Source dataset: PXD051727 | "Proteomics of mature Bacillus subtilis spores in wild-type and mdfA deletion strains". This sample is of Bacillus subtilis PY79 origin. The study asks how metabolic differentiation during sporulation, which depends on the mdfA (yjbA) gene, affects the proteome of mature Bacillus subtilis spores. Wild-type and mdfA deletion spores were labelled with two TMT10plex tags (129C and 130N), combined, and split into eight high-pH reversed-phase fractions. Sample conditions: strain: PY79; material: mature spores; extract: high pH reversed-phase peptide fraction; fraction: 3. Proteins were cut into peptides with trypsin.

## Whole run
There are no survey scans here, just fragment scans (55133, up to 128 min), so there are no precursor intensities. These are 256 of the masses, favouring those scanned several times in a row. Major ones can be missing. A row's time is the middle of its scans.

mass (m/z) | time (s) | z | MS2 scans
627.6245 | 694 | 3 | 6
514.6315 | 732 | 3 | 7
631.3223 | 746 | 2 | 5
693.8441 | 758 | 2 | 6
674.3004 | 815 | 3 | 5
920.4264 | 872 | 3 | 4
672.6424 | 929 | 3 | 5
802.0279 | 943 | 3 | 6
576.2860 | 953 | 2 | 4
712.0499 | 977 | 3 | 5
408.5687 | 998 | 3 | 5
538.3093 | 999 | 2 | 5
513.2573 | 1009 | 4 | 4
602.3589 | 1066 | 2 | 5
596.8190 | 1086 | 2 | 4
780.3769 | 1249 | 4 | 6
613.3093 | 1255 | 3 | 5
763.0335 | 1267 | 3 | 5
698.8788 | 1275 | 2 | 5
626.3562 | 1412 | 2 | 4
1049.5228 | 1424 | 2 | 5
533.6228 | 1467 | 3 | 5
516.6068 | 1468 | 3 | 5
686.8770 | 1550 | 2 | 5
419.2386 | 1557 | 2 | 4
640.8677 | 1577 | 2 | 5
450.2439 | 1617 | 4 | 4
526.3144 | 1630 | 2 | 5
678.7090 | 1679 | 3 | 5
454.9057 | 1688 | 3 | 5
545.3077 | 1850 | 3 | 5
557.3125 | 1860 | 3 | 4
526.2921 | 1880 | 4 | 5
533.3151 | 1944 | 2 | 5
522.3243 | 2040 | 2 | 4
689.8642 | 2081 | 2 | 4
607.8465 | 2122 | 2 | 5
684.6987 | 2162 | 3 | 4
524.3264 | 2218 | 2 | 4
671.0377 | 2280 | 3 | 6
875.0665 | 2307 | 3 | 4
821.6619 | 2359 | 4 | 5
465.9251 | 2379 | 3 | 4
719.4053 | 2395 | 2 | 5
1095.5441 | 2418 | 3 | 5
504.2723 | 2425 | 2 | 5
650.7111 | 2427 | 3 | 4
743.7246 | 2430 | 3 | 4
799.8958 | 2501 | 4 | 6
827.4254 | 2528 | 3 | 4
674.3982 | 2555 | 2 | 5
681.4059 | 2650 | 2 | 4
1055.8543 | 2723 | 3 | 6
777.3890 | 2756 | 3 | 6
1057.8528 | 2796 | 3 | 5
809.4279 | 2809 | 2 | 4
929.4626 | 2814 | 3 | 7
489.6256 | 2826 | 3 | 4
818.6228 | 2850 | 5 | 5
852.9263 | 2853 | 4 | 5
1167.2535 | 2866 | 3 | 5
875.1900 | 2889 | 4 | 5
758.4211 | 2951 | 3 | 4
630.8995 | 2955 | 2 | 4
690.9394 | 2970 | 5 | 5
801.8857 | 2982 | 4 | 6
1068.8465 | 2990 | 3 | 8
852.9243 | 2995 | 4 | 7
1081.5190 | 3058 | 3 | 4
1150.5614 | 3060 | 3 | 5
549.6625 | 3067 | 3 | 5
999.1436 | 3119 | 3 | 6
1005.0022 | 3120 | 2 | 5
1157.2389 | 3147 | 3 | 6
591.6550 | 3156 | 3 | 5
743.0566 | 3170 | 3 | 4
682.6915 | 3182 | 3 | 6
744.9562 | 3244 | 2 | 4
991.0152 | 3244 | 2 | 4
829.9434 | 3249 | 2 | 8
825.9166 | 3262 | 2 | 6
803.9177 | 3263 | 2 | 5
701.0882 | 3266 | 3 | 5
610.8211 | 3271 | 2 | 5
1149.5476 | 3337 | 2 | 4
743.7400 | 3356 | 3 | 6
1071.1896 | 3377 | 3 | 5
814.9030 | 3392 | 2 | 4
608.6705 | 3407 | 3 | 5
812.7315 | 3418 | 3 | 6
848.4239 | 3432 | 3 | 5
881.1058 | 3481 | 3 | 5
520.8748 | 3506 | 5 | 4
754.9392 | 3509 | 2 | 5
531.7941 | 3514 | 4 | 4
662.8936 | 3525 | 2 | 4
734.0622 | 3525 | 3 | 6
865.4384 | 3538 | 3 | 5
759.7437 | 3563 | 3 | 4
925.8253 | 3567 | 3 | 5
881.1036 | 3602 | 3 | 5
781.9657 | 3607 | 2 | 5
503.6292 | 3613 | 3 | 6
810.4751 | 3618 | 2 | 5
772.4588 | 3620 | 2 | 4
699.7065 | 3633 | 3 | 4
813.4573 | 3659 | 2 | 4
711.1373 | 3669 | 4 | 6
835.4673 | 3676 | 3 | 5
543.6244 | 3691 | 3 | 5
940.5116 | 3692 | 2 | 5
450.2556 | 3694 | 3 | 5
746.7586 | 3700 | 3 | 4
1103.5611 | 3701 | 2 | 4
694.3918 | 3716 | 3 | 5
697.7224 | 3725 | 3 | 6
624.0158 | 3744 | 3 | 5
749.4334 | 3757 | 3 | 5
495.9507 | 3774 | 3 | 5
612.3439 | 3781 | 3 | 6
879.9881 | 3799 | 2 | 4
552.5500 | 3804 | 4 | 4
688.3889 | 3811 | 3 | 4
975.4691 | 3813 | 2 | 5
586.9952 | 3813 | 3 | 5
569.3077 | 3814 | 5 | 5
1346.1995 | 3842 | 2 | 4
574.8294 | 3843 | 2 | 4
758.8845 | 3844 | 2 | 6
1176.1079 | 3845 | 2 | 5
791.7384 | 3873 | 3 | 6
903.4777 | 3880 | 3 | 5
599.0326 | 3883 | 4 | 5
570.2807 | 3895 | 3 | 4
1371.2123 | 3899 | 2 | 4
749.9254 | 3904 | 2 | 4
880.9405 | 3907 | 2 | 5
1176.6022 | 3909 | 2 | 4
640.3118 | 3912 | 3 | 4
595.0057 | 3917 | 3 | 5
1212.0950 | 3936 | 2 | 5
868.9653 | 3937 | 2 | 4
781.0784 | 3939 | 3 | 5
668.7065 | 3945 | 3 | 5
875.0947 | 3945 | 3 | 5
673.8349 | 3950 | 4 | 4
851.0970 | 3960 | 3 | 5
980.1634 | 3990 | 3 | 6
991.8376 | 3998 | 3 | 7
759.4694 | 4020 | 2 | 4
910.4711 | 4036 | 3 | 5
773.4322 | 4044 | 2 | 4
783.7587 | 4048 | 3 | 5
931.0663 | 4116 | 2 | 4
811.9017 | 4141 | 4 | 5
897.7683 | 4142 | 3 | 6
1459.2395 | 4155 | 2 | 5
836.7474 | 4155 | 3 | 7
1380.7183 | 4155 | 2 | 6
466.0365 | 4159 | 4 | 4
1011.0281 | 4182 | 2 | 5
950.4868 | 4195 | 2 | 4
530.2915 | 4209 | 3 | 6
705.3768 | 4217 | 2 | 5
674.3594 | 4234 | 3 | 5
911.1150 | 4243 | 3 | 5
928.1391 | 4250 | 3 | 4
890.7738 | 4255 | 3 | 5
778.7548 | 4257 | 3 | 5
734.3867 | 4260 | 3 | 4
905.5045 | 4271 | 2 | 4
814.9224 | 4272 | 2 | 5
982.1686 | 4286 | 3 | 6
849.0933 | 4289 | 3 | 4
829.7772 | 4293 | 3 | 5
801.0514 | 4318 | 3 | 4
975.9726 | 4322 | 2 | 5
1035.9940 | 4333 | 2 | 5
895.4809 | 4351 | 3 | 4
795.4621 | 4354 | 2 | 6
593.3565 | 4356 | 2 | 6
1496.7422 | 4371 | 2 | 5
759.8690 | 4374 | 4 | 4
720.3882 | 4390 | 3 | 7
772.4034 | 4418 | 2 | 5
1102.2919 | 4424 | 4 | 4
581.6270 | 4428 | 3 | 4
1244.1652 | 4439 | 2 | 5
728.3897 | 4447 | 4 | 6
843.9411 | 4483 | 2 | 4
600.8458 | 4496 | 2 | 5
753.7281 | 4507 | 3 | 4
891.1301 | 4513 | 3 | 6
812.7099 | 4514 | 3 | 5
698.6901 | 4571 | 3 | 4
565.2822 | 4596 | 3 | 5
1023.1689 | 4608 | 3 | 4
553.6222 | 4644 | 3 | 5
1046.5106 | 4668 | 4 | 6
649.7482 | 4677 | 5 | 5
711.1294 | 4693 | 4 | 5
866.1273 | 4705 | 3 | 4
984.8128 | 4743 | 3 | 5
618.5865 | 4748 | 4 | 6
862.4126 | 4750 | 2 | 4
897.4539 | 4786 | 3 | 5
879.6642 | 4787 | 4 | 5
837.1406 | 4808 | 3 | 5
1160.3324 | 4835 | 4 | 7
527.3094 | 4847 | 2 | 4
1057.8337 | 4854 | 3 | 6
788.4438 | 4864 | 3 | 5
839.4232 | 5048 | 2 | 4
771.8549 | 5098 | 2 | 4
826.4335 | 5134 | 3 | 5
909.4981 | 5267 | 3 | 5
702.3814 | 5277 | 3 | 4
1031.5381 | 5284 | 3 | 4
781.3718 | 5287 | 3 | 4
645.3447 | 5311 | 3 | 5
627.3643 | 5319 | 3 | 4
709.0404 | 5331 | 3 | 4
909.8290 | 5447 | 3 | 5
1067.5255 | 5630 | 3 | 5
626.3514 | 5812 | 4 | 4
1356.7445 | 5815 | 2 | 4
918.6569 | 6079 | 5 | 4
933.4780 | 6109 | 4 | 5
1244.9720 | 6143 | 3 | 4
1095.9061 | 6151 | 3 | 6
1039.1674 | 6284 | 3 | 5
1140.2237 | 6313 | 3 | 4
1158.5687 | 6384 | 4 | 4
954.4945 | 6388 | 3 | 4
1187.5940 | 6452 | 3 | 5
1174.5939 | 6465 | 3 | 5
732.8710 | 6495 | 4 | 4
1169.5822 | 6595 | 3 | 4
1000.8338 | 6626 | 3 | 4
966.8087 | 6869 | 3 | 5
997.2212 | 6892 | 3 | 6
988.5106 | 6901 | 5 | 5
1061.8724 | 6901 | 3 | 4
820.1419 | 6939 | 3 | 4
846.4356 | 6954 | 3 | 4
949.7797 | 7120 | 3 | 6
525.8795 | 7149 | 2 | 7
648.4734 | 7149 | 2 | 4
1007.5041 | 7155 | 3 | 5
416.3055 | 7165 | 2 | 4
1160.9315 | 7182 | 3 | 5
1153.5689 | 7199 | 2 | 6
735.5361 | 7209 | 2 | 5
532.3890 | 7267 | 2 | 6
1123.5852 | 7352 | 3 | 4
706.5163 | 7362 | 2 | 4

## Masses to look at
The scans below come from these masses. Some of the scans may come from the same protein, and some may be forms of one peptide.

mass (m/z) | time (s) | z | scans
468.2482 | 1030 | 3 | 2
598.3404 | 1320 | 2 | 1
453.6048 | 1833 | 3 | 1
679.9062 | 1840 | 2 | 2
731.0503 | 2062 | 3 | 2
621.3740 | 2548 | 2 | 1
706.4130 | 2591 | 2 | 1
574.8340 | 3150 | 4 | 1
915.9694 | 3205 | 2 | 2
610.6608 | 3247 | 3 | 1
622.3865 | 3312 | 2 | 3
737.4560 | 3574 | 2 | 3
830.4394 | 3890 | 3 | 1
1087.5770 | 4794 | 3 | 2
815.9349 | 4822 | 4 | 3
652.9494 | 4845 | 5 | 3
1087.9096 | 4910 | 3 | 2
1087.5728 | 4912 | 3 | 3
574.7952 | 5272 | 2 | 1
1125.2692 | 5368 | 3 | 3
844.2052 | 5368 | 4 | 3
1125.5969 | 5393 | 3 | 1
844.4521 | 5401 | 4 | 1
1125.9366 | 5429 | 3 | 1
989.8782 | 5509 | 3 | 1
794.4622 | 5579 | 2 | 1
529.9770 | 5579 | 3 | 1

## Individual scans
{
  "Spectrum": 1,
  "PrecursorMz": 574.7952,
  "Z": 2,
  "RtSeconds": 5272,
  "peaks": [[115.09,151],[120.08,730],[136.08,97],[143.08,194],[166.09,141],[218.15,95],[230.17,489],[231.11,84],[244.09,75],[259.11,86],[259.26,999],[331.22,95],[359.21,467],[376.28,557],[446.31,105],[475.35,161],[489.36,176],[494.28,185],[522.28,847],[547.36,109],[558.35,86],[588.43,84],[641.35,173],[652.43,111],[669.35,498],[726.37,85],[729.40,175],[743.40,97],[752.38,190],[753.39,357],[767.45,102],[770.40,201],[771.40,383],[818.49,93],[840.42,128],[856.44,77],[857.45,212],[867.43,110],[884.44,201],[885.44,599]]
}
Top hit: (+229.16)-EYFTNVF
Reliability: 0.99
Other candidates: none found
Ion assignments:
120.08 immonium F
136.08 immonium Y
166.09 y1
230.17 cleaved tag
331.22 a1
359.21 b1
494.28 a2
522.28 b2
641.35 a3
669.35 b3
752.38 b4-H2O
770.40 b4
856.44 a5
884.44 b5

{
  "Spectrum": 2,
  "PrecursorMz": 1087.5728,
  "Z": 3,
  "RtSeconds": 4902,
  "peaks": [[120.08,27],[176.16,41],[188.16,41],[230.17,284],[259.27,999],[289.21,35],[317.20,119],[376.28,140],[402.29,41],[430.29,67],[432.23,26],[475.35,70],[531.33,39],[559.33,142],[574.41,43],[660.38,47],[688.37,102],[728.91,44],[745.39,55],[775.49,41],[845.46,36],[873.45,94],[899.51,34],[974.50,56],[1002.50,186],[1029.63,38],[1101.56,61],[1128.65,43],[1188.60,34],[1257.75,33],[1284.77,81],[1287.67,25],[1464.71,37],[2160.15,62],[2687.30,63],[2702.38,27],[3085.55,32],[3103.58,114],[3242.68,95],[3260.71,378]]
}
Top hit: (+229.16)-SLEEGQEVSFEIVEGNRGPQASNVVK(+229.16)
Reliability: 0.99
Other candidates: none found
Ion assignments:
120.08 immonium F
230.17 cleaved tag
289.21 a1
317.20 b1
376.28 y1
402.29 a2
430.29 b2
475.35 y2
531.33 a3
559.33 b3
574.41 y3
660.38 a4
688.37 b4
745.39 b5
775.49 y5
845.46 a6
873.45 b6
974.50 a7
1002.50 b7
1101.56 b8
1128.65 y9
1188.60 b9
1284.77 y10
1464.71 b11
2160.15 y18
2687.30 b23
2702.38 y23
3260.71 precursor

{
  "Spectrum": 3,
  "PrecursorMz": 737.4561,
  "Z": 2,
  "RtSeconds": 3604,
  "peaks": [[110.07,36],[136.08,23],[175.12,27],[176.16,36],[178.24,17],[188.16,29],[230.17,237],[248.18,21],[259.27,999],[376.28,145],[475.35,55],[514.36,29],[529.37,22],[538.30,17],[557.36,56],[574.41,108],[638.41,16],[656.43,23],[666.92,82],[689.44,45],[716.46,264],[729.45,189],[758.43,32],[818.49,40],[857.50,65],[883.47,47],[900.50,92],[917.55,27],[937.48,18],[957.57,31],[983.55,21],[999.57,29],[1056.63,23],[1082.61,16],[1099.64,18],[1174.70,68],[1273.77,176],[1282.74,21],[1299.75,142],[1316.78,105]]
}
Top hit: unassigned

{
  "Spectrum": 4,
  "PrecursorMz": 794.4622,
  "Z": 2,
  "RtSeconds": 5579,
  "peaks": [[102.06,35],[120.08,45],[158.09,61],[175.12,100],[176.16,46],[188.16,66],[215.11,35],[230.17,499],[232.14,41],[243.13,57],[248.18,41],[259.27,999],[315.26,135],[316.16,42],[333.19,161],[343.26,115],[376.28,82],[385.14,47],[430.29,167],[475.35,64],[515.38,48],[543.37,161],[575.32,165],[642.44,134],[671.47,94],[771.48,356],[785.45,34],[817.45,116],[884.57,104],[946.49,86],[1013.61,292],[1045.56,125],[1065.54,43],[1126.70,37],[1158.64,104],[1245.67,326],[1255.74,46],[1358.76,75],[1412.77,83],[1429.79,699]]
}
Top hit: (+229.16)-LSLVELELETGR
Reliability: 0.99
Other candidates: none found
Ion assignments:
102.06 immonium E
158.09 y1-NH3
175.12 y1
215.11 y2-NH3
230.17 cleaved tag
232.14 y2
243.13 internal-EL
315.26 a1
316.16 y3-NH3
333.19 y3
343.26 b1
430.29 b2
515.38 a3
543.37 b3
575.32 y5
642.44 b4
771.48 b5
785.45 precursor-H2O++
817.45 y7
884.57 b6
946.49 y8
1013.61 b7
1045.56 y9
1126.70 b8
1158.64 y10
1245.67 y11
1255.74 b9

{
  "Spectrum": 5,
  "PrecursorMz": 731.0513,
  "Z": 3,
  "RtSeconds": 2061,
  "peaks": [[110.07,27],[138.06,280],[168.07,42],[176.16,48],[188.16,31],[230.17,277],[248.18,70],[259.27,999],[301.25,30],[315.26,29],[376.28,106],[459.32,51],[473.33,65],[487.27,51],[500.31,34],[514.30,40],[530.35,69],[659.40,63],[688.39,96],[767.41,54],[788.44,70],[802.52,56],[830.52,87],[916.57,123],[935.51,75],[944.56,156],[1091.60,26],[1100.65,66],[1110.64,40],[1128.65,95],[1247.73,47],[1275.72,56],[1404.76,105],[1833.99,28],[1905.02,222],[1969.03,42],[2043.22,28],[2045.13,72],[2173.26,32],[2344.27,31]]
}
Top hit: (+229.16)-K(+229.16)NENM(+15.99)TFEEAM(+15.99)K(+229.16)
Reliability: 0.90
Other candidates: none found
Ion assignments:
230.17 cleaved tag
376.28 y1
459.32 y2-CH4SO
530.35 y3-CH4SO
659.40 y4-CH4SO
802.52 a3
830.52 b3
916.57 a4
935.51 y6-CH4SO
944.56 b4
1091.60 b5
1128.65 b6-CH4SO

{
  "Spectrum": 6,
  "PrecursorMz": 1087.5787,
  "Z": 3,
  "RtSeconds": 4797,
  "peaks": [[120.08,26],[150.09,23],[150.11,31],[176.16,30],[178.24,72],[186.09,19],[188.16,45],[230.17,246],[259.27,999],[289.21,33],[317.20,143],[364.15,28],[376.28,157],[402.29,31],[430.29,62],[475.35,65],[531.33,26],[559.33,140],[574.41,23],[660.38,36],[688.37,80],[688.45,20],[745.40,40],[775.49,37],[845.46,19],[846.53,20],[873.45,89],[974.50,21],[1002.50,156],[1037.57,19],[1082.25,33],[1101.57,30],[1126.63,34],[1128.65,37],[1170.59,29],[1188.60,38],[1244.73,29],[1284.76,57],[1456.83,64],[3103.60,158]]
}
Same precursor as scan 2, but 2 min earlier. Shared peaks include scan 2's b8, b9, y1, y2, y3, y5, y9 and y10.
Top hit: (+229.16)-SLEEGQEVSFEIVEGNRGPQASNVVK(+229.16)
Reliability: 0.99
Other candidates: none found
Ion assignments:
120.08 immonium F
186.09 internal-GQ
230.17 cleaved tag
289.21 a1
317.20 b1
364.15 internal-SFE
376.28 y1
402.29 a2
430.29 b2
475.35 y2
531.33 a3
559.33 b3
574.41 y3
660.38 a4
688.37 b4
688.45 y4
745.40 b5
775.49 y5
845.46 a6
846.53 y6
873.45 b6
974.50 a7
1002.50 b7
1101.57 b8
1128.65 y9
1170.59 b9-H2O
1188.60 b9
1284.76 y10

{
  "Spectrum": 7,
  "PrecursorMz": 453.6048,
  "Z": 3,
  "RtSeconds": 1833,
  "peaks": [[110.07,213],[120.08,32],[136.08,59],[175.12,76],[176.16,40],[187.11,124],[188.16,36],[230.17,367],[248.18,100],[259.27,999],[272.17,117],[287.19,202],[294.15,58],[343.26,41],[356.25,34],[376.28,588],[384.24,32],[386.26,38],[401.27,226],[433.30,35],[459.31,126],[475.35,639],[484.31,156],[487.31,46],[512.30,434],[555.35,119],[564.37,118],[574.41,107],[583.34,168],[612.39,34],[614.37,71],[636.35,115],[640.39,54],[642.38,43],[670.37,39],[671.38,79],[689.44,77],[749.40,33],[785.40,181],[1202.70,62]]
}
Compared with scan 2, this peptide measures about 1901.90 Da lighter. Recurring here: scan 2's y1, y2 and y3. Moved by the same mass: scan 2's b23 to 785.40 (b6 here).
Top hit: (+229.16)-GPQASN(+0.98)VVK(+229.16)
Reliability: 0.99
Other candidates: none found
Ion assignments:
230.17 cleaved tag
287.19 b1
356.25 a2
376.28 y1
384.24 b2
475.35 y2
484.31 a3
512.30 b3
555.35 a4
574.41 y3
583.34 b4
642.38 a5
670.37 b5
689.44 y4
785.40 b6

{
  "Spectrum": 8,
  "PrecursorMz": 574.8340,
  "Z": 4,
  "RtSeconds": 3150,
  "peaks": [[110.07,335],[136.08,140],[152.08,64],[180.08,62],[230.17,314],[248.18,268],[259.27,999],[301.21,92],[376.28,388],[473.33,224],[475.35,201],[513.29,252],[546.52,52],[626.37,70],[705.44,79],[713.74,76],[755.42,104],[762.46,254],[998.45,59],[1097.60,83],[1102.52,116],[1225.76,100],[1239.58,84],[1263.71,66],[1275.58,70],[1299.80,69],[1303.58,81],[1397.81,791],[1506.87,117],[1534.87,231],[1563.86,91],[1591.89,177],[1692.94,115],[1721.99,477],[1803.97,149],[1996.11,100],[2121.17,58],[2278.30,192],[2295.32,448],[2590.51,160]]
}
Top hit: (+229.16)-APDLELK(+229.16)GDHGETVK(+229.16)
Reliability: 0.99
Other candidates: none found
Ion assignments:
110.07 immonium H
230.17 cleaved tag
301.21 b1
376.28 y1
475.35 y2
513.29 b3
626.37 b4
705.44 y4
755.42 b5
762.46 y5
1225.76 b7
1397.81 b9
1506.87 a10
1534.87 b10
1591.89 b11
1803.97 b13-H2O
1996.11 y14

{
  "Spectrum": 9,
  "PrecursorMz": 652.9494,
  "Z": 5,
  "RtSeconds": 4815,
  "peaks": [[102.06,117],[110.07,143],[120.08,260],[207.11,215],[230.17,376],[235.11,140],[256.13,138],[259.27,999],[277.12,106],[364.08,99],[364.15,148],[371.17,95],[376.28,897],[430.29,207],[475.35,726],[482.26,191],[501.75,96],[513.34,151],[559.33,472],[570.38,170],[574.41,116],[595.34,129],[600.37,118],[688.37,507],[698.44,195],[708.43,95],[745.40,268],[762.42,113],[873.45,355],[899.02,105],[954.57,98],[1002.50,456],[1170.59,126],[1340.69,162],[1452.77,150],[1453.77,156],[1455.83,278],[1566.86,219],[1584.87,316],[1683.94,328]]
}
The same neutral mass as scan 6, in a different charge state and at about the same time. The peaks in common include that scan's b3, b4, b5, b6, b7, y1, y2 and y3.
Top hit: (+229.16)-SLEEGQEVSFEIVEGNRGPQASNVVK(+229.16)
Reliability: 0.99
Other candidates: none found
Ion assignments:
102.06 immonium E
120.08 immonium F
207.11 internal-SF-CO
230.17 cleaved tag
235.11 internal-SF
277.12 internal-FE
364.15 internal-SFE
376.28 y1
430.29 b2
475.35 y2
559.33 b3
574.41 y3
688.37 b4
745.40 b5
873.45 b6
899.02 y15++
1002.50 b7
1170.59 b9-H2O
1455.83 y12
1566.86 y13-H2O
1584.87 y13
1683.94 y14

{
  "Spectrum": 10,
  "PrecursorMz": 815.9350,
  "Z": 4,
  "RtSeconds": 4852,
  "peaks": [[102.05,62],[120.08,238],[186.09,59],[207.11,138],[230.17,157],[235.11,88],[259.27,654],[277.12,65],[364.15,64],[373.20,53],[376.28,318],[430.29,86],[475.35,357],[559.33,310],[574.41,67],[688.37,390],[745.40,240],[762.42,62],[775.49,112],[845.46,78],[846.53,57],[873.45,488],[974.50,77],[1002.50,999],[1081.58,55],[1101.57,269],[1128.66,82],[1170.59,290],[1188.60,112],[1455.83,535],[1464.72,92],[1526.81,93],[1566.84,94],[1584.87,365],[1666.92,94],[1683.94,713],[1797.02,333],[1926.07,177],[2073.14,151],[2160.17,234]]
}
The same neutral mass as scan 9, in a different charge state. Recurring here: scan 9's b6, b7, y1, y2, y3, y12, y13 and y14.
Top hit: (+229.16)-SLEEGQEVSFEIVEGNRGPQASNVVK(+229.16)
Reliability: 0.99
Other candidates: none found
Ion assignments:
102.05 immonium E
120.08 immonium F
186.09 internal-GQ
207.11 internal-SF-CO
230.17 cleaved tag
235.11 internal-SF
277.12 internal-FE
364.15 internal-SFE
376.28 y1
430.29 b2
475.35 y2
559.33 b3
574.41 y3
688.37 b4
745.40 b5
775.49 y5
845.46 a6
846.53 y6
873.45 b6
974.50 a7
1002.50 b7
1101.57 b8
1128.66 y9
1170.59 b9-H2O
1188.60 b9
1455.83 y12
1464.72 b11
1584.87 y13
1666.92 y14-NH3
1683.94 y14
1797.02 y15
1926.07 y16
2073.14 y17
2160.17 y18

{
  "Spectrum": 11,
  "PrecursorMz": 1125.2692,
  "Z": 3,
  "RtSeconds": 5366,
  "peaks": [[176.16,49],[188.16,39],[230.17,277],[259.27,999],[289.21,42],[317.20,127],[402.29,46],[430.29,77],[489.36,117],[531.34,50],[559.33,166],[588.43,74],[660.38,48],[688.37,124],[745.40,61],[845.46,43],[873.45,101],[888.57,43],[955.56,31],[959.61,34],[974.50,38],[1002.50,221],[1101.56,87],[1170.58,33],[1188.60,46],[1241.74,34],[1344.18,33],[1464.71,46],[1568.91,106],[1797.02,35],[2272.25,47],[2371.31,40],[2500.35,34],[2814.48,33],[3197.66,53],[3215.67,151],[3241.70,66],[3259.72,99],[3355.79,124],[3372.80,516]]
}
Against scan 6, the neutral mass is about 113.07 Da heavier. The peaks in common include that scan's b2, b3, b4, b5, b6, b7, b8 and b9. Moved by the same mass: scan 6's y2 to 588.43 (y3 here), y5 to 888.57 (y6 here), y6 to 959.61 (y7 here), y9 to 1241.74 (y10 here).
Top hit: (+229.16)-SLEEGQEVSFEIVEGNRGPQASNVVK(+229.16)L
Reliability: 0.99
Other candidates: none found
Ion assignments:
230.17 cleaved tag
289.21 a1
317.20 b1
402.29 a2
430.29 b2
489.36 y2
531.34 a3
559.33 b3
588.43 y3
660.38 a4
688.37 b4
745.40 b5
845.46 a6
873.45 b6
888.57 y6
955.56 y16++
959.61 y7
974.50 a7
1002.50 b7
1101.56 b8
1170.58 b9-H2O
1188.60 b9
1241.74 y10
1344.18 b23++
1464.71 b11
1568.91 y13
1797.02 y15

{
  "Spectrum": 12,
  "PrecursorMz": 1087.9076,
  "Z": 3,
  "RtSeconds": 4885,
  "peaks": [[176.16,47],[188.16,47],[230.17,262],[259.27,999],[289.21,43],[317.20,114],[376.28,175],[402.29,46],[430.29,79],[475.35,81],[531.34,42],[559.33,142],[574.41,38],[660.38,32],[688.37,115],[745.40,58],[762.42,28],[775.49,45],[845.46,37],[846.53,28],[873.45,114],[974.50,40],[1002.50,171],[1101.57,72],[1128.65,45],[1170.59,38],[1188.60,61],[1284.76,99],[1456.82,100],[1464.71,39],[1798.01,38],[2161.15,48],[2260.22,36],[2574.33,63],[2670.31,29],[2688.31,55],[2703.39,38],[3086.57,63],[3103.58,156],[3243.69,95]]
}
Compared with scan 6, the neutral mass is about 0.99 Da heavier. Shared peaks include that scan's b9, y1, y2, y3, y5, y6, y9 and y10.
Top hit: (+229.16)-SLEEGQEVSFEIVEGN(+0.98)RGPQASNVVK(+229.16)
Reliability: 0.98
Other candidates: none found
Ion assignments:
230.17 cleaved tag
289.21 a1
317.20 b1
376.28 y1
402.29 a2
430.29 b2
475.35 y2
531.34 a3
559.33 b3
574.41 y3
660.38 a4
688.37 b4
745.40 b5
775.49 y5
845.46 a6
846.53 y6
873.45 b6
974.50 a7
1002.50 b7
1101.57 b8
1128.65 y9
1170.59 b9-H2O
1188.60 b9
1284.76 y10
1456.82 y12
1464.71 b11
1798.01 y15
2161.15 y18
2260.22 y19
2574.33 y22
2670.31 b23-H2O
2688.31 b23
2703.39 y23

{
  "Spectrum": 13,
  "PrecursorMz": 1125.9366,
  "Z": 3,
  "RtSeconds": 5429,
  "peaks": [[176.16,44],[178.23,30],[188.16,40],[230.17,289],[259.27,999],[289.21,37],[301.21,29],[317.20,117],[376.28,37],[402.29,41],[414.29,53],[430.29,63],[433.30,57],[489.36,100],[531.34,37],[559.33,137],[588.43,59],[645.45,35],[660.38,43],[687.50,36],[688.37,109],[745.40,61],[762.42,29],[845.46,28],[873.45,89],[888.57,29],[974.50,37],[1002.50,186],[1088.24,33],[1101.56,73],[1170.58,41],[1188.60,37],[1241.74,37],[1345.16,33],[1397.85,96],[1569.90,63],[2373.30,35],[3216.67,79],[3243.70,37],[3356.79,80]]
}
Top hit: (+229.16)-SLEEGQEVSFEIVEGN(+0.98)RGPQASNVVK(+229.16)L picked at isotope +1
Reliability: 0.90
Other candidates: none found
Ion assignments:
230.17 cleaved tag
289.21 a1
317.20 b1
402.29 a2
430.29 b2
489.36 y2
531.34 a3
559.33 b3
588.43 y3
660.38 a4
687.50 y4
688.37 b4
745.40 b5
845.46 a6
873.45 b6
888.57 y6
974.50 a7
1002.50 b7
1101.56 b8
1170.58 b9-H2O
1188.60 b9
1241.74 y10
1397.85 y11
1569.90 y13
2373.30 y20
3243.70 b26

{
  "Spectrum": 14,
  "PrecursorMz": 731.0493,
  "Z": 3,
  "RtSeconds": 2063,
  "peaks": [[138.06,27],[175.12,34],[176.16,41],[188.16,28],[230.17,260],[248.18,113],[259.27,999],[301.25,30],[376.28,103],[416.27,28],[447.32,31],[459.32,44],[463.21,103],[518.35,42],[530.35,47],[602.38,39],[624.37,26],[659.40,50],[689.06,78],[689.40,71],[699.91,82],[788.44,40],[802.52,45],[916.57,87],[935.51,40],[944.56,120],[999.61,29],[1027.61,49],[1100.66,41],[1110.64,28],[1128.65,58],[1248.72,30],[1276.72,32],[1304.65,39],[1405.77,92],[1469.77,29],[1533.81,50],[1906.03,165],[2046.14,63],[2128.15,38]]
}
Top hit: (+229.16)-K(+229.16)NENM(+15.99)TFEEAM(+15.99)K(+229.16)
Reliability: 0.60
Other candidates: none found
Ion assignments:
230.17 cleaved tag
376.28 y1
459.32 y2-CH4SO
530.35 y3-CH4SO
802.52 a3
916.57 a4
935.51 y6-CH4SO
944.56 b4
1128.65 b6-CH4SO

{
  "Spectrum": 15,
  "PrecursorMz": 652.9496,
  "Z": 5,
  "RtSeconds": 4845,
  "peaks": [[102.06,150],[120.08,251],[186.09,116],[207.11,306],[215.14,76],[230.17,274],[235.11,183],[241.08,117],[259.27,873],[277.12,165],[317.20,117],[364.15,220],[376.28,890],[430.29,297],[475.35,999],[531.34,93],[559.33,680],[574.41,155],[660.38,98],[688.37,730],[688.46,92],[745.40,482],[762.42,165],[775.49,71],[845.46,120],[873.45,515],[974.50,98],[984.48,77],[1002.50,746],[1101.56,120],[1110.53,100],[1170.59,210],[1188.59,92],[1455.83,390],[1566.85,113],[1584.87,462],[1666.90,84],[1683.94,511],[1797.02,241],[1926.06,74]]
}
The same neutral mass as scan 10, in a different charge state and at about the same time. Shared peaks include scan 10's y2, y3, y5, y12, y13, y14, y15 and y16.
Top hit: (+229.16)-SLEEGQEVSFEIVEGNRGPQASNVVK(+229.16)
Reliability: 0.99
Other candidates: none found
Ion assignments:
102.06 immonium E
120.08 immonium F
186.09 internal-GQ
207.11 internal-SF-CO
230.17 cleaved tag
235.11 internal-SF
277.12 internal-FE
317.20 b1
364.15 internal-SFE
376.28 y1
430.29 b2
475.35 y2
531.34 a3
559.33 b3
574.41 y3
660.38 a4
688.37 b4
688.46 y4
745.40 b5
775.49 y5
845.46 a6
873.45 b6
974.50 a7
984.48 b7-H2O
1002.50 b7
1101.56 b8
1170.59 b9-H2O
1188.59 b9
1455.83 y12
1566.85 y13-H2O
1584.87 y13
1666.90 y14-NH3
1683.94 y14
1797.02 y15
1926.06 y16

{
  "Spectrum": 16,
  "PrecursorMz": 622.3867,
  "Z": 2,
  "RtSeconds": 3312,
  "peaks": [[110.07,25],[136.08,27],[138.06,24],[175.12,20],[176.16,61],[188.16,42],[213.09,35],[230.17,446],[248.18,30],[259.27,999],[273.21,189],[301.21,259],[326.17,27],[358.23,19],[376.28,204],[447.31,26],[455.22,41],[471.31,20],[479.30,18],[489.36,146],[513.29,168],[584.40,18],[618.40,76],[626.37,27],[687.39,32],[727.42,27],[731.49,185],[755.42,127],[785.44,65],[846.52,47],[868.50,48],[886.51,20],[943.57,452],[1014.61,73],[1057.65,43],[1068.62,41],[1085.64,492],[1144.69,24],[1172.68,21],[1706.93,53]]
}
Against scan 8, the neutral mass is about 1052.55 Da lighter. Recurring here: scan 8's b1, b3, b4, b5 and y1. Shifted by that mass: that scan's y14 to 943.57 (y6 here).
Top hit: (+229.16)-APDLELK(+229.16)
Reliability: 0.99
Other candidates: none found
Ion assignments:
213.09 internal-PD
230.17 cleaved tag
273.21 a1
301.21 b1
326.17 internal-PDL
376.28 y1
455.22 internal-PDLE
489.36 y2
513.29 b3
618.40 y3
626.37 b4
727.42 a5
731.49 y4
755.42 b5
846.52 y5
868.50 b6
943.57 y6

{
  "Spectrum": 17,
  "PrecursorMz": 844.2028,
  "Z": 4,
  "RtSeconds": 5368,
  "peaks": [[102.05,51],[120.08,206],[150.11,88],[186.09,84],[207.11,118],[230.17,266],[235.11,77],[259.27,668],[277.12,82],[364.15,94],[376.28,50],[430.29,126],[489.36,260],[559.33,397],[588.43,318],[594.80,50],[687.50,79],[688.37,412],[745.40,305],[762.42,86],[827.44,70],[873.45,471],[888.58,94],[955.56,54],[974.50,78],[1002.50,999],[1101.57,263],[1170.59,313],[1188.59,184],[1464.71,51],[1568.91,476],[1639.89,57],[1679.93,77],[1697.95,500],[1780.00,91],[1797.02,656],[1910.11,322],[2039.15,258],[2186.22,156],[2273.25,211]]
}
Same neutral mass as scan 11, in a different charge state and at about the same time. Recurring here: scan 11's b9, b11, y2, y3, y6, y13, y15 and y16++.
Top hit: (+229.16)-SLEEGQEVSFEIVEGNRGPQASNVVK(+229.16)L
Reliability: 0.99
Other candidates: none found
Ion assignments:
102.05 immonium E
120.08 immonium F
186.09 internal-GQ
207.11 internal-SF-CO
230.17 cleaved tag
235.11 internal-SF
277.12 internal-FE
364.15 internal-SFE
430.29 b2
489.36 y2
559.33 b3
588.43 y3
687.50 y4
688.37 b4
745.40 b5
873.45 b6
888.58 y6
955.56 y16++
974.50 a7
1002.50 b7
1101.57 b8
1170.59 b9-H2O
1188.59 b9
1464.71 b11
1568.91 y13
1679.93 y14-H2O
1697.95 y14
1780.00 y15-NH3
1797.02 y15
1910.11 y16
2039.15 y17
2186.22 y18
2273.25 y19

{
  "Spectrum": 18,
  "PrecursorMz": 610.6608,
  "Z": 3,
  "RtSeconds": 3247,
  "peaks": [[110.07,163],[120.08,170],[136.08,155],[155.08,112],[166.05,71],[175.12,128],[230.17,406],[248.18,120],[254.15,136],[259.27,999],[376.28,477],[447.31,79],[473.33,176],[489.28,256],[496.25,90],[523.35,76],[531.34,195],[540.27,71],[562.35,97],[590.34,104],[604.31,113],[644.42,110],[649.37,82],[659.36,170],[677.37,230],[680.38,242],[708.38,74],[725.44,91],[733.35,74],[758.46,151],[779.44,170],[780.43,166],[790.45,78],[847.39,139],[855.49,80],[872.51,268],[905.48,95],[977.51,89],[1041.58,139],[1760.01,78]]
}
Top hit: (+229.16)-GTTTSLNM(+15.99)VALSYAR
Reliability: 0.99
Other candidates: none found
Ion assignments:
136.08 immonium Y
175.12 y1
230.17 cleaved tag
496.25 y4
590.34 b4
649.37 a5
659.36 b5-H2O
677.37 b5
680.38 y6
779.44 y7
790.45 b6

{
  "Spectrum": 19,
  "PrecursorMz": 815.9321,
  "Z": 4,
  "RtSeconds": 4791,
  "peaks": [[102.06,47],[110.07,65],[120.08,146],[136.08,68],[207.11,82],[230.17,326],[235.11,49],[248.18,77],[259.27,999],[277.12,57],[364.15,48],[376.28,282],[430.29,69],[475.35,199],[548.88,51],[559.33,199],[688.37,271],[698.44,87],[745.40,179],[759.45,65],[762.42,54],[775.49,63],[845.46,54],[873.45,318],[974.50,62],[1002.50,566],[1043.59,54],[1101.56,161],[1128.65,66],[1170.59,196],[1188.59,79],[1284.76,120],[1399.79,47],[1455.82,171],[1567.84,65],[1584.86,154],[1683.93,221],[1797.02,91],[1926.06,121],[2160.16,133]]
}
The same neutral mass as scan 2, at another charge, but 2 min earlier. Shared peaks include that scan's b8, b9, y1, y2, y5, y9, y10 and y18.
Top hit: (+229.16)-SLEEGQEVSFEIVEGNRGPQASNVVK(+229.16)
Reliability: 0.99
Other candidates: none found
Ion assignments:
102.06 immonium E
120.08 immonium F
207.11 internal-SF-CO
230.17 cleaved tag
235.11 internal-SF
277.12 internal-FE
364.15 internal-SFE
376.28 y1
430.29 b2
475.35 y2
559.33 b3
688.37 b4
745.40 b5
775.49 y5
845.46 a6
873.45 b6
974.50 a7
1002.50 b7
1101.56 b8
1128.65 y9
1170.59 b9-H2O
1188.59 b9
1284.76 y10
1455.82 y12
1567.84 y13-NH3
1584.86 y13
1683.93 y14
1797.02 y15
1926.06 y16
2160.16 y18

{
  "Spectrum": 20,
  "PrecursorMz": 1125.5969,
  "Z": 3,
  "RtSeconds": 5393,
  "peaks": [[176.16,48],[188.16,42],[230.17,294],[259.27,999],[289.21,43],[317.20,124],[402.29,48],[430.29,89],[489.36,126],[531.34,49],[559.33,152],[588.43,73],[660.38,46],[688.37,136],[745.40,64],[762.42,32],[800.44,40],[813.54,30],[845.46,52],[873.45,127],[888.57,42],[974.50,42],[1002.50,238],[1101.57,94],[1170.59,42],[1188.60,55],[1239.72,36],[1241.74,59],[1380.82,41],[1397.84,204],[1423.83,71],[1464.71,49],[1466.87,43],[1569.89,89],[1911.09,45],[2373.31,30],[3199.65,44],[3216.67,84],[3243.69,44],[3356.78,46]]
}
Against scan 11, the neutral mass is about 0.98 Da heavier. Recurring here: that scan's b7, b8, b9, b11, y2, y3, y6 and y10. Moved by the same mass: that scan's y13 to 1569.89.
Top hit: (+229.16)-SLEEGQEVSFEIVEGN(+0.98)RGPQASNVVK(+229.16)L
Reliability: 0.98
Other candidates: none found
Ion assignments:
230.17 cleaved tag
289.21 a1
317.20 b1
402.29 a2
430.29 b2
489.36 y2
531.34 a3
559.33 b3
588.43 y3
660.38 a4
688.37 b4
745.40 b5
845.46 a6
873.45 b6
888.57 y6
974.50 a7
1002.50 b7
1101.57 b8
1170.59 b9-H2O
1188.60 b9
1241.74 y10
1380.82 y11-NH3
1397.84 y11
1464.71 b11
1569.89 y13
1911.09 y16
2373.31 y20
3243.69 b26

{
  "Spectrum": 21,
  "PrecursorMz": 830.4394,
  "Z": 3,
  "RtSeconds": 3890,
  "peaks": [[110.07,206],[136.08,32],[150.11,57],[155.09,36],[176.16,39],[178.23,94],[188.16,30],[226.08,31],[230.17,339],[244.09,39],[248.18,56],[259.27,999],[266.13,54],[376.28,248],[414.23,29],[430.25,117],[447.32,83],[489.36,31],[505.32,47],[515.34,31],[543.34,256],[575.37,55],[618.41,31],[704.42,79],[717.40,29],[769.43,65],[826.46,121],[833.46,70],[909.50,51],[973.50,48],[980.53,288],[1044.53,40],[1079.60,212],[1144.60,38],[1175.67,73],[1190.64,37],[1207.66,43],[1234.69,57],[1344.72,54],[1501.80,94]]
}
Top hit: no peptide assigned
Seems to contain ions of: (+229.16)-AELPEGM(+15.99)AVHQVFEEQAK(+229.16)/3 at m/z 829.77, with y1 376.28, b2 430.25, y2 447.32, b3 543.34, y3 575.37, y4 704.42, b5 769.43, y5 833.46, b8 1044.53, y7 1079.60, y9 1344.72

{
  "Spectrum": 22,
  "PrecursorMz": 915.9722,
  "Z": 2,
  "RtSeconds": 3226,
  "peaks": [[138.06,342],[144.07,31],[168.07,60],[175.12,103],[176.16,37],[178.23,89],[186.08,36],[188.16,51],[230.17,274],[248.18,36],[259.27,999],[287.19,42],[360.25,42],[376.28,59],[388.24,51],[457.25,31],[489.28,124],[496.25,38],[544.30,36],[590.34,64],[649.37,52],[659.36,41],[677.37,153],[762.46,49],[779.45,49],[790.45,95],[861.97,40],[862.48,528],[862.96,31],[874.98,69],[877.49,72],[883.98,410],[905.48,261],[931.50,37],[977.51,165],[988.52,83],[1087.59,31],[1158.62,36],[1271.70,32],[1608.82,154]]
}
Against scan 18, this peptide measures about 0.97 Da heavier. Shared peaks include scan 18's b4, b5, b6, y1, y4 and y7.
Top hit: (+229.16)-GTTTSLN(+0.98)M(+15.99)VALSYAR
Reliability: 0.99
Other candidates: none found
Ion assignments:
175.12 y1
230.17 cleaved tag
287.19 b1
360.25 a2
388.24 b2
496.25 y4
590.34 b4
649.37 a5
659.36 b5-H2O
677.37 b5
762.46 a6
779.45 y7
790.45 b6
862.48 y8-CH4SO
877.49 a7
883.98 precursor-CH4SO++
905.48 b7
977.51 y9-CH4SO
988.52 b8-CH4SO
1087.59 b9-CH4SO
1158.62 b10-CH4SO
1271.70 b11-CH4SO

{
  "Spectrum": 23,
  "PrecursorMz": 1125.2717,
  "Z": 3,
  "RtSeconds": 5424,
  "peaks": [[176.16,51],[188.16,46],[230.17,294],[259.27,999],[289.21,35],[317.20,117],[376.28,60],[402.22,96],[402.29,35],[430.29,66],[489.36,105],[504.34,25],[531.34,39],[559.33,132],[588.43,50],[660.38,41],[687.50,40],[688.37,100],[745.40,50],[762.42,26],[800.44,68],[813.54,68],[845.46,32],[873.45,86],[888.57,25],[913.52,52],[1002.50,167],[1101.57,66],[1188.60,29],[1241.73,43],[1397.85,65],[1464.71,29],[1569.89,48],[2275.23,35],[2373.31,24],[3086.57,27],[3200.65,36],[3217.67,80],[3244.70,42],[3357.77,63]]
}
Same precursor as scan 11. Recurring here: that scan's b6, b7, b8, b9, b11, y2, y3 and y6.
Top hit: (+229.16)-SLEEGQEVSFEIVEGNRGPQASNVVK(+229.16)L
Reliability: 0.99
Other candidates: none found
Ion assignments:
230.17 cleaved tag
289.21 a1
317.20 b1
402.29 a2
430.29 b2
489.36 y2
531.34 a3
559.33 b3
588.43 y3
660.38 a4
687.50 y4
688.37 b4
745.40 b5
845.46 a6
873.45 b6
888.57 y6
1002.50 b7
1101.57 b8
1188.60 b9
1397.85 y11
1464.71 b11

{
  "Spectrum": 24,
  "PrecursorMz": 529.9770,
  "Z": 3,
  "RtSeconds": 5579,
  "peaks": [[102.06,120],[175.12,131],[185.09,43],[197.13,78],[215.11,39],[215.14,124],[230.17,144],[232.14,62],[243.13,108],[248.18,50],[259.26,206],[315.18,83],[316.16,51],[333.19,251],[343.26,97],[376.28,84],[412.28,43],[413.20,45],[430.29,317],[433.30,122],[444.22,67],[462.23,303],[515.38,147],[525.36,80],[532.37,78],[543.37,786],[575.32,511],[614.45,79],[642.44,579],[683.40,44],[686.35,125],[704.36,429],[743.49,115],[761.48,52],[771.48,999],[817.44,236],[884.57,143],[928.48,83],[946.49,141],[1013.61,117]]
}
Same neutral mass as scan 4, at another charge and at about the same time. The peaks in common include that scan's b6, b7, y1, y2, y3, y5, y7 and y8.
Top hit: (+229.16)-LSLVELELETGR
Reliability: 0.99
Other candidates: none found
Ion assignments:
102.06 immonium E
175.12 y1
215.11 y2-NH3
215.14 internal-EL-CO
230.17 cleaved tag
232.14 y2
243.13 internal-EL
315.18 y3-H2O
316.16 y3-NH3
333.19 y3
343.26 b1
412.28 b2-H2O
430.29 b2
444.22 y4-H2O
462.23 y4
515.38 a3
525.36 b3-H2O
543.37 b3
575.32 y5
614.45 a4
642.44 b4
686.35 y6-H2O
704.36 y6
743.49 a5
771.48 b5
817.44 y7
884.57 b6
928.48 y8-H2O
946.49 y8
1013.61 b7

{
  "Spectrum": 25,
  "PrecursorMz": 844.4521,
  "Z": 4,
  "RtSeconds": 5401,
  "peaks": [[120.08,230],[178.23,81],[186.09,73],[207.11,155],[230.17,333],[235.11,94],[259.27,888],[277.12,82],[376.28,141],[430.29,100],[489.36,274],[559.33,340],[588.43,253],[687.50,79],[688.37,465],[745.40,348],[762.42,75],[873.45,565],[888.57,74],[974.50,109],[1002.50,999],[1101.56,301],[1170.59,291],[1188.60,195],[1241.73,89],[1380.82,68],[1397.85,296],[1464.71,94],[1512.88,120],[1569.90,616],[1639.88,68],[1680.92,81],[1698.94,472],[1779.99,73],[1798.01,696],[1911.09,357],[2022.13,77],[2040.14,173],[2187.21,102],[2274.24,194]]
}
The same neutral mass as scan 20, in a different charge state and at about the same time. Recurring here: that scan's b11, y2, y3, y6, y10, y11, y13 and y16.
Top hit: (+229.16)-SLEEGQEVSFEIVEGN(+0.98)RGPQASNVVK(+229.16)L
Reliability: 0.95
Other candidates: none found
Ion assignments:
120.08 immonium F
186.09 internal-GQ
207.11 internal-SF-CO
230.17 cleaved tag
235.11 internal-SF
277.12 internal-FE
430.29 b2
489.36 y2
559.33 b3
588.43 y3
687.50 y4
688.37 b4
745.40 b5
873.45 b6
888.57 y6
974.50 a7
1002.50 b7
1101.56 b8
1170.59 b9-H2O
1188.60 b9
1241.73 y10
1380.82 y11-NH3
1397.85 y11
1464.71 b11
1512.88 y12
1569.90 y13
1680.92 y14-H2O
1698.94 y14
1779.99 y15-H2O
1798.01 y15
1911.09 y16
2022.13 y17-H2O
2040.14 y17
2187.21 y18
2274.24 y19

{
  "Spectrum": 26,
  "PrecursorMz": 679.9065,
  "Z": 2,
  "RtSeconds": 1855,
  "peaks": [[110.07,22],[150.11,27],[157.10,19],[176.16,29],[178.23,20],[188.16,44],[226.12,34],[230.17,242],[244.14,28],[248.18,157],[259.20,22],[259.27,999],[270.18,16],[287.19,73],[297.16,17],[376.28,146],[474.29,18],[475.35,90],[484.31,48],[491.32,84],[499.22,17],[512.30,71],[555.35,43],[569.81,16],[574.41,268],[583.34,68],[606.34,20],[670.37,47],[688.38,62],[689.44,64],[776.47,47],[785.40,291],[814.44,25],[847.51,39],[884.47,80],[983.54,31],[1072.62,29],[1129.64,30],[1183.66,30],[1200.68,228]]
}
The same neutral mass as scan 7, in a different charge state and at about the same time. Shared peaks include scan 7's b3, b4, b5, b6, y1, y2, y3 and y4.
Top hit: (+229.16)-GPQASN(+0.98)VVK(+229.16)
Reliability: 0.99
Other candidates: none found
Ion assignments:
230.17 cleaved tag
259.20 a1
287.19 b1
297.16 internal-PQA
376.28 y1
475.35 y2
484.31 a3
499.22 internal-PQASN(+0.98)
512.30 b3
555.35 a4
574.41 y3
583.34 b4
670.37 b5
689.44 y4
776.47 y5
785.40 b6
847.51 y6
884.47 b7
983.54 b8
1072.62 y8

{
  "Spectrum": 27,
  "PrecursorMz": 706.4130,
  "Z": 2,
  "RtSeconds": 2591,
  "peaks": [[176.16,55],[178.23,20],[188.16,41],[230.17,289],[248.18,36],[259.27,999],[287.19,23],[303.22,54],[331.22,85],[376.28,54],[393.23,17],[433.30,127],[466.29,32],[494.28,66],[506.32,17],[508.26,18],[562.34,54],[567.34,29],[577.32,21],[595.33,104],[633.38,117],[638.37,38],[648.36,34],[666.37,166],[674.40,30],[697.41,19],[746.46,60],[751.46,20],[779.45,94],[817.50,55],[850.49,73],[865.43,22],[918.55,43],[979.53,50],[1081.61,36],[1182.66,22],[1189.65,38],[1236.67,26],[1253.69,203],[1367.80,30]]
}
Top hit: (+229.16)-TYTAIAEGK(+229.16)
Reliability: 0.99
Other candidates: none found
Ion assignments:
230.17 cleaved tag
303.22 a1
331.22 b1
376.28 y1
433.30 y2
466.29 a2
494.28 b2
562.34 y3
567.34 a3
577.32 b3-H2O
595.33 b3
633.38 y4
638.37 a4
648.36 b4-H2O
666.37 b4
697.41 precursor-H2O++
746.46 y5
751.46 a5
779.45 b5
817.50 y6
850.49 b6
918.55 y7
979.53 b7
1081.61 y8

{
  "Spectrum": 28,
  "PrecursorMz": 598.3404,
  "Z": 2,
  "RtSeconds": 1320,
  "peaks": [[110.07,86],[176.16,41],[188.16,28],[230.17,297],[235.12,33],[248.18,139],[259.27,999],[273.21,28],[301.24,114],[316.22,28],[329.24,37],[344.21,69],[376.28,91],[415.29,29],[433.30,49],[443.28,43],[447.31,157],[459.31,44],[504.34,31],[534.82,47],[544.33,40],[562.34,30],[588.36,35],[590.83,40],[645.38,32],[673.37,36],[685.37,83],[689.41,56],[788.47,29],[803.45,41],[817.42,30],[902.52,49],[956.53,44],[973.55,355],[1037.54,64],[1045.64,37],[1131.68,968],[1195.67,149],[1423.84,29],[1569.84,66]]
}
Top hit: (+229.16)-VM(+15.99)ASN(+0.98)AK(+229.16)
Reliability: 0.60
Other candidates: none found
Ion assignments:
230.17 cleaved tag
301.24 a1
329.24 b1
376.28 y1
447.31 y2
544.33 y3-H2O
562.34 y3
685.37 b5-CH4SO
803.45 y6-CH4SO
1195.67 precursor

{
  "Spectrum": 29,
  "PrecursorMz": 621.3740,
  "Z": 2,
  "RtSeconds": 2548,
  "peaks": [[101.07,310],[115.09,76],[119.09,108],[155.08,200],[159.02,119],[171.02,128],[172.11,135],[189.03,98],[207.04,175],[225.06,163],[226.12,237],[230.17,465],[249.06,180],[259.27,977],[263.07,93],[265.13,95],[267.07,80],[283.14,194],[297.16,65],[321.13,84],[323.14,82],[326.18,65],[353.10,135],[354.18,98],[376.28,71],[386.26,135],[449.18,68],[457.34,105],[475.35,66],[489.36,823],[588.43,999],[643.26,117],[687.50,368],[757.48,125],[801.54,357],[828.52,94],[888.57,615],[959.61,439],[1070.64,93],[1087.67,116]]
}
Relative to scan 17, this peptide measures about 2132.05 Da lighter. The peaks in common include that scan's y2, y3, y4 and y6.
Top hit: GPQASNVVK(+229.16)L
Reliability: 0.99
Other candidates: none found
Ion assignments:
101.07 immonium Q
155.08 b2
226.12 internal-PQ
230.17 cleaved tag
265.13 b3-H2O
283.14 b3
297.16 internal-PQA
326.18 a4
354.18 b4
457.34 internal-VK(+229.16)
489.36 y2
588.43 y3
687.50 y4
801.54 y5
888.57 y6
959.61 y7
1070.64 y8-NH3
1087.67 y8

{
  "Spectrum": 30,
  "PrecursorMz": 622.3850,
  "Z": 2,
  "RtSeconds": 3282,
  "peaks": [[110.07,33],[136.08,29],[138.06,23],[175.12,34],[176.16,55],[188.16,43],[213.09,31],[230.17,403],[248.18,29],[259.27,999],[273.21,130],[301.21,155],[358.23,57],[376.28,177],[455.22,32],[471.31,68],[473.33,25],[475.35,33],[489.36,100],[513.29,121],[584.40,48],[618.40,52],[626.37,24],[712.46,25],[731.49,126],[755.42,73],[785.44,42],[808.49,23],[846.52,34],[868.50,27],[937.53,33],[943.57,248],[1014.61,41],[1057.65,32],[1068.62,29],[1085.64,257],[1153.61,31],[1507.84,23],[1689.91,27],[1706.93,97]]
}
The same precursor as scan 16. The peaks in common include scan 16's b5, b6, y1, y2, y3, y4, y5 and y6.
Top hit: (+229.16)-APDLELK(+229.16)
Reliability: 0.99
Other candidates: none found
Ion assignments:
230.17 cleaved tag
273.21 a1
301.21 b1
376.28 y1
455.22 internal-PDLE
489.36 y2
513.29 b3
618.40 y3
626.37 b4
731.49 y4
755.42 b5
846.52 y5
868.50 b6
943.57 y6

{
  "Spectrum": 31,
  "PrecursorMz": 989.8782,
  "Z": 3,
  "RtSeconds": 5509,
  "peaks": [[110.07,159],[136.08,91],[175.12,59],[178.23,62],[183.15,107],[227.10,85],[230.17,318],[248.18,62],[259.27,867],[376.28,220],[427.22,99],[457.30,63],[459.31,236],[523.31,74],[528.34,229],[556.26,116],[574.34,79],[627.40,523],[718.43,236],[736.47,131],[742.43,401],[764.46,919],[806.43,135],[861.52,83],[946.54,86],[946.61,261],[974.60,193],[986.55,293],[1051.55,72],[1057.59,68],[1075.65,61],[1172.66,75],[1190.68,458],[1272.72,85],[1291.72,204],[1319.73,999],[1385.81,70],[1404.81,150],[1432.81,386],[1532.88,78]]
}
Top hit: (+229.16)-VQAVHPITDELIVAEAPFPADM(+15.99)K(+229.16) picked at isotope +2
Reliability: 0.99
Other candidates: none found
Ion assignments:
110.07 immonium H
230.17 cleaved tag
376.28 y1
427.22 internal-PITD
457.30 b2
459.31 y2-CH4SO
523.31 y2
528.34 b3
556.26 internal-PITDE
574.34 y3-CH4SO
627.40 b4
736.47 a5
742.43 y5-CH4SO
764.46 b5
806.43 y5
861.52 b6
946.61 a7
974.60 b7
986.55 y7-CH4SO
1057.59 y8-CH4SO
1075.65 b8
1172.66 b9-H2O
1190.68 b9
1291.72 a10
1319.73 b10
1404.81 a11
1432.81 b11

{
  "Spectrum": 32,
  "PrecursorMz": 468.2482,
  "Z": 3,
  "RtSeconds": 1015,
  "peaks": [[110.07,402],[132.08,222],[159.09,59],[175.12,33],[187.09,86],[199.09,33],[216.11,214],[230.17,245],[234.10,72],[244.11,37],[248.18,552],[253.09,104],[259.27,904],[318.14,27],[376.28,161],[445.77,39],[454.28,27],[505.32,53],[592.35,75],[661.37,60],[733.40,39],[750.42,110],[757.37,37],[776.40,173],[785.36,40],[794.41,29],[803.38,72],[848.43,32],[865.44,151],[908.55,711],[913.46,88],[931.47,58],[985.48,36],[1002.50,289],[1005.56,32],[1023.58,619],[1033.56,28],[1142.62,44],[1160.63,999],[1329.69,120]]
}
Top hit: (+229.16)-TSISDM(+15.99)M(+15.99)K(+229.16)
Reliability: 0.30
Other candidates: none found
Ion assignments:
230.17 cleaved tag
376.28 y1
733.40 b5
785.36 y4
985.48 y6

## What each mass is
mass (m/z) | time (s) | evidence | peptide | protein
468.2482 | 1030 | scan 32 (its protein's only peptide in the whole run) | (+229.16)-TSISDM(+15.99)M(+15.99)K(+229.16) (only a guess) | rep, if the peptide is right (rests on one peptide)
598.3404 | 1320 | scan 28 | (+229.16)-VM(+15.99)ASN(+0.98)AK(+229.16) (uncertain) | yhcT, if the peptide is right
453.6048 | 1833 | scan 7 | (+229.16)-GPQASN(+0.98)VVK(+229.16) | cspD
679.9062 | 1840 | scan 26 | (+229.16)-GPQASN(+0.98)VVK(+229.16) | cspD
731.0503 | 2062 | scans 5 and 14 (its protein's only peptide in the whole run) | (+229.16)-K(+229.16)NENM(+15.99)TFEEAM(+15.99)K(+229.16) | xseB (rests on one peptide)
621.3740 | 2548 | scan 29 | GPQASNVVK(+229.16)L | cspD
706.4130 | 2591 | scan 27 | (+229.16)-TYTAIAEGK(+229.16) | yhcT
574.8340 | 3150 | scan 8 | (+229.16)-APDLELK(+229.16)GDHGETVK(+229.16) | ygaF
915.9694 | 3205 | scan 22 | (+229.16)-GTTTSLN(+0.98)M(+15.99)VALSYAR | sufS
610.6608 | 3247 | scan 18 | (+229.16)-GTTTSLNM(+15.99)VALSYAR | sufS
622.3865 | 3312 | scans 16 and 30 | (+229.16)-APDLELK(+229.16) | ygaF
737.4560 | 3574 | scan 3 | not assigned | -
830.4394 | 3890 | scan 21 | not assigned | -
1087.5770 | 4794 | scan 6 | (+229.16)-SLEEGQEVSFEIVEGNRGPQASNVVK(+229.16) | cspD
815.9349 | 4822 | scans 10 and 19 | (+229.16)-SLEEGQEVSFEIVEGNRGPQASNVVK(+229.16) | cspD
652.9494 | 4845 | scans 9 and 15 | (+229.16)-SLEEGQEVSFEIVEGNRGPQASNVVK(+229.16) | cspD
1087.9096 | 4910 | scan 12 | (+229.16)-SLEEGQEVSFEIVEGN(+0.98)RGPQASNVVK(+229.16) | cspD
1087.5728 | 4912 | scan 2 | (+229.16)-SLEEGQEVSFEIVEGNRGPQASNVVK(+229.16) | cspD
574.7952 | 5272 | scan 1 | (+229.16)-EYFTNVF | sufS
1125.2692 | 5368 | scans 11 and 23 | (+229.16)-SLEEGQEVSFEIVEGNRGPQASNVVK(+229.16)L | cspD
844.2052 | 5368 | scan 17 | (+229.16)-SLEEGQEVSFEIVEGNRGPQASNVVK(+229.16)L | cspD
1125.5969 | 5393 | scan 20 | (+229.16)-SLEEGQEVSFEIVEGN(+0.98)RGPQASNVVK(+229.16)L | cspD
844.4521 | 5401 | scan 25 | (+229.16)-SLEEGQEVSFEIVEGN(+0.98)RGPQASNVVK(+229.16)L | cspD
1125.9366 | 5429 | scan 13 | (+229.16)-SLEEGQEVSFEIVEGN(+0.98)RGPQASNVVK(+229.16)L picked at isotope +1 | cspD
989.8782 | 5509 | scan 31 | (+229.16)-VQAVHPITDELIVAEAPFPADM(+15.99)K(+229.16) picked at isotope +2 | yhcT
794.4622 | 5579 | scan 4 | (+229.16)-LSLVELELETGR | yhcT
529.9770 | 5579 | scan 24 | (+229.16)-LSLVELELETGR | yhcT

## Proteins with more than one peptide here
- Scans 1, 18 and 22: 2 peptides of Cysteine desulfurase SufS (sufS, O32164). These scans cover residues 91-105 and 400-406 of its 406 residues.
- Scans 2, 6, 7, 9, 10, 11, 12, 13, 15, 17, 19, 20, 23, 25, 26 and 29: 4 peptides of Cold shock protein CspD (cspD, P51777). These scans cover residues 40-66 of its 66 residues.
- Scans 4, 24, 27 and 31: 3 peptides of Uncharacterized RNA pseudouridine synthase YhcT (yhcT, P54604). These scans cover residues 169-177, 223-234 and 272-294 of its 302 residues. Scan 28 may belong here too.
- Scans 8, 16 and 30: 2 peptides of Peroxiredoxin Bcp (ygaF, Q796Y8). These scans cover residues 9-23 of its 157 residues.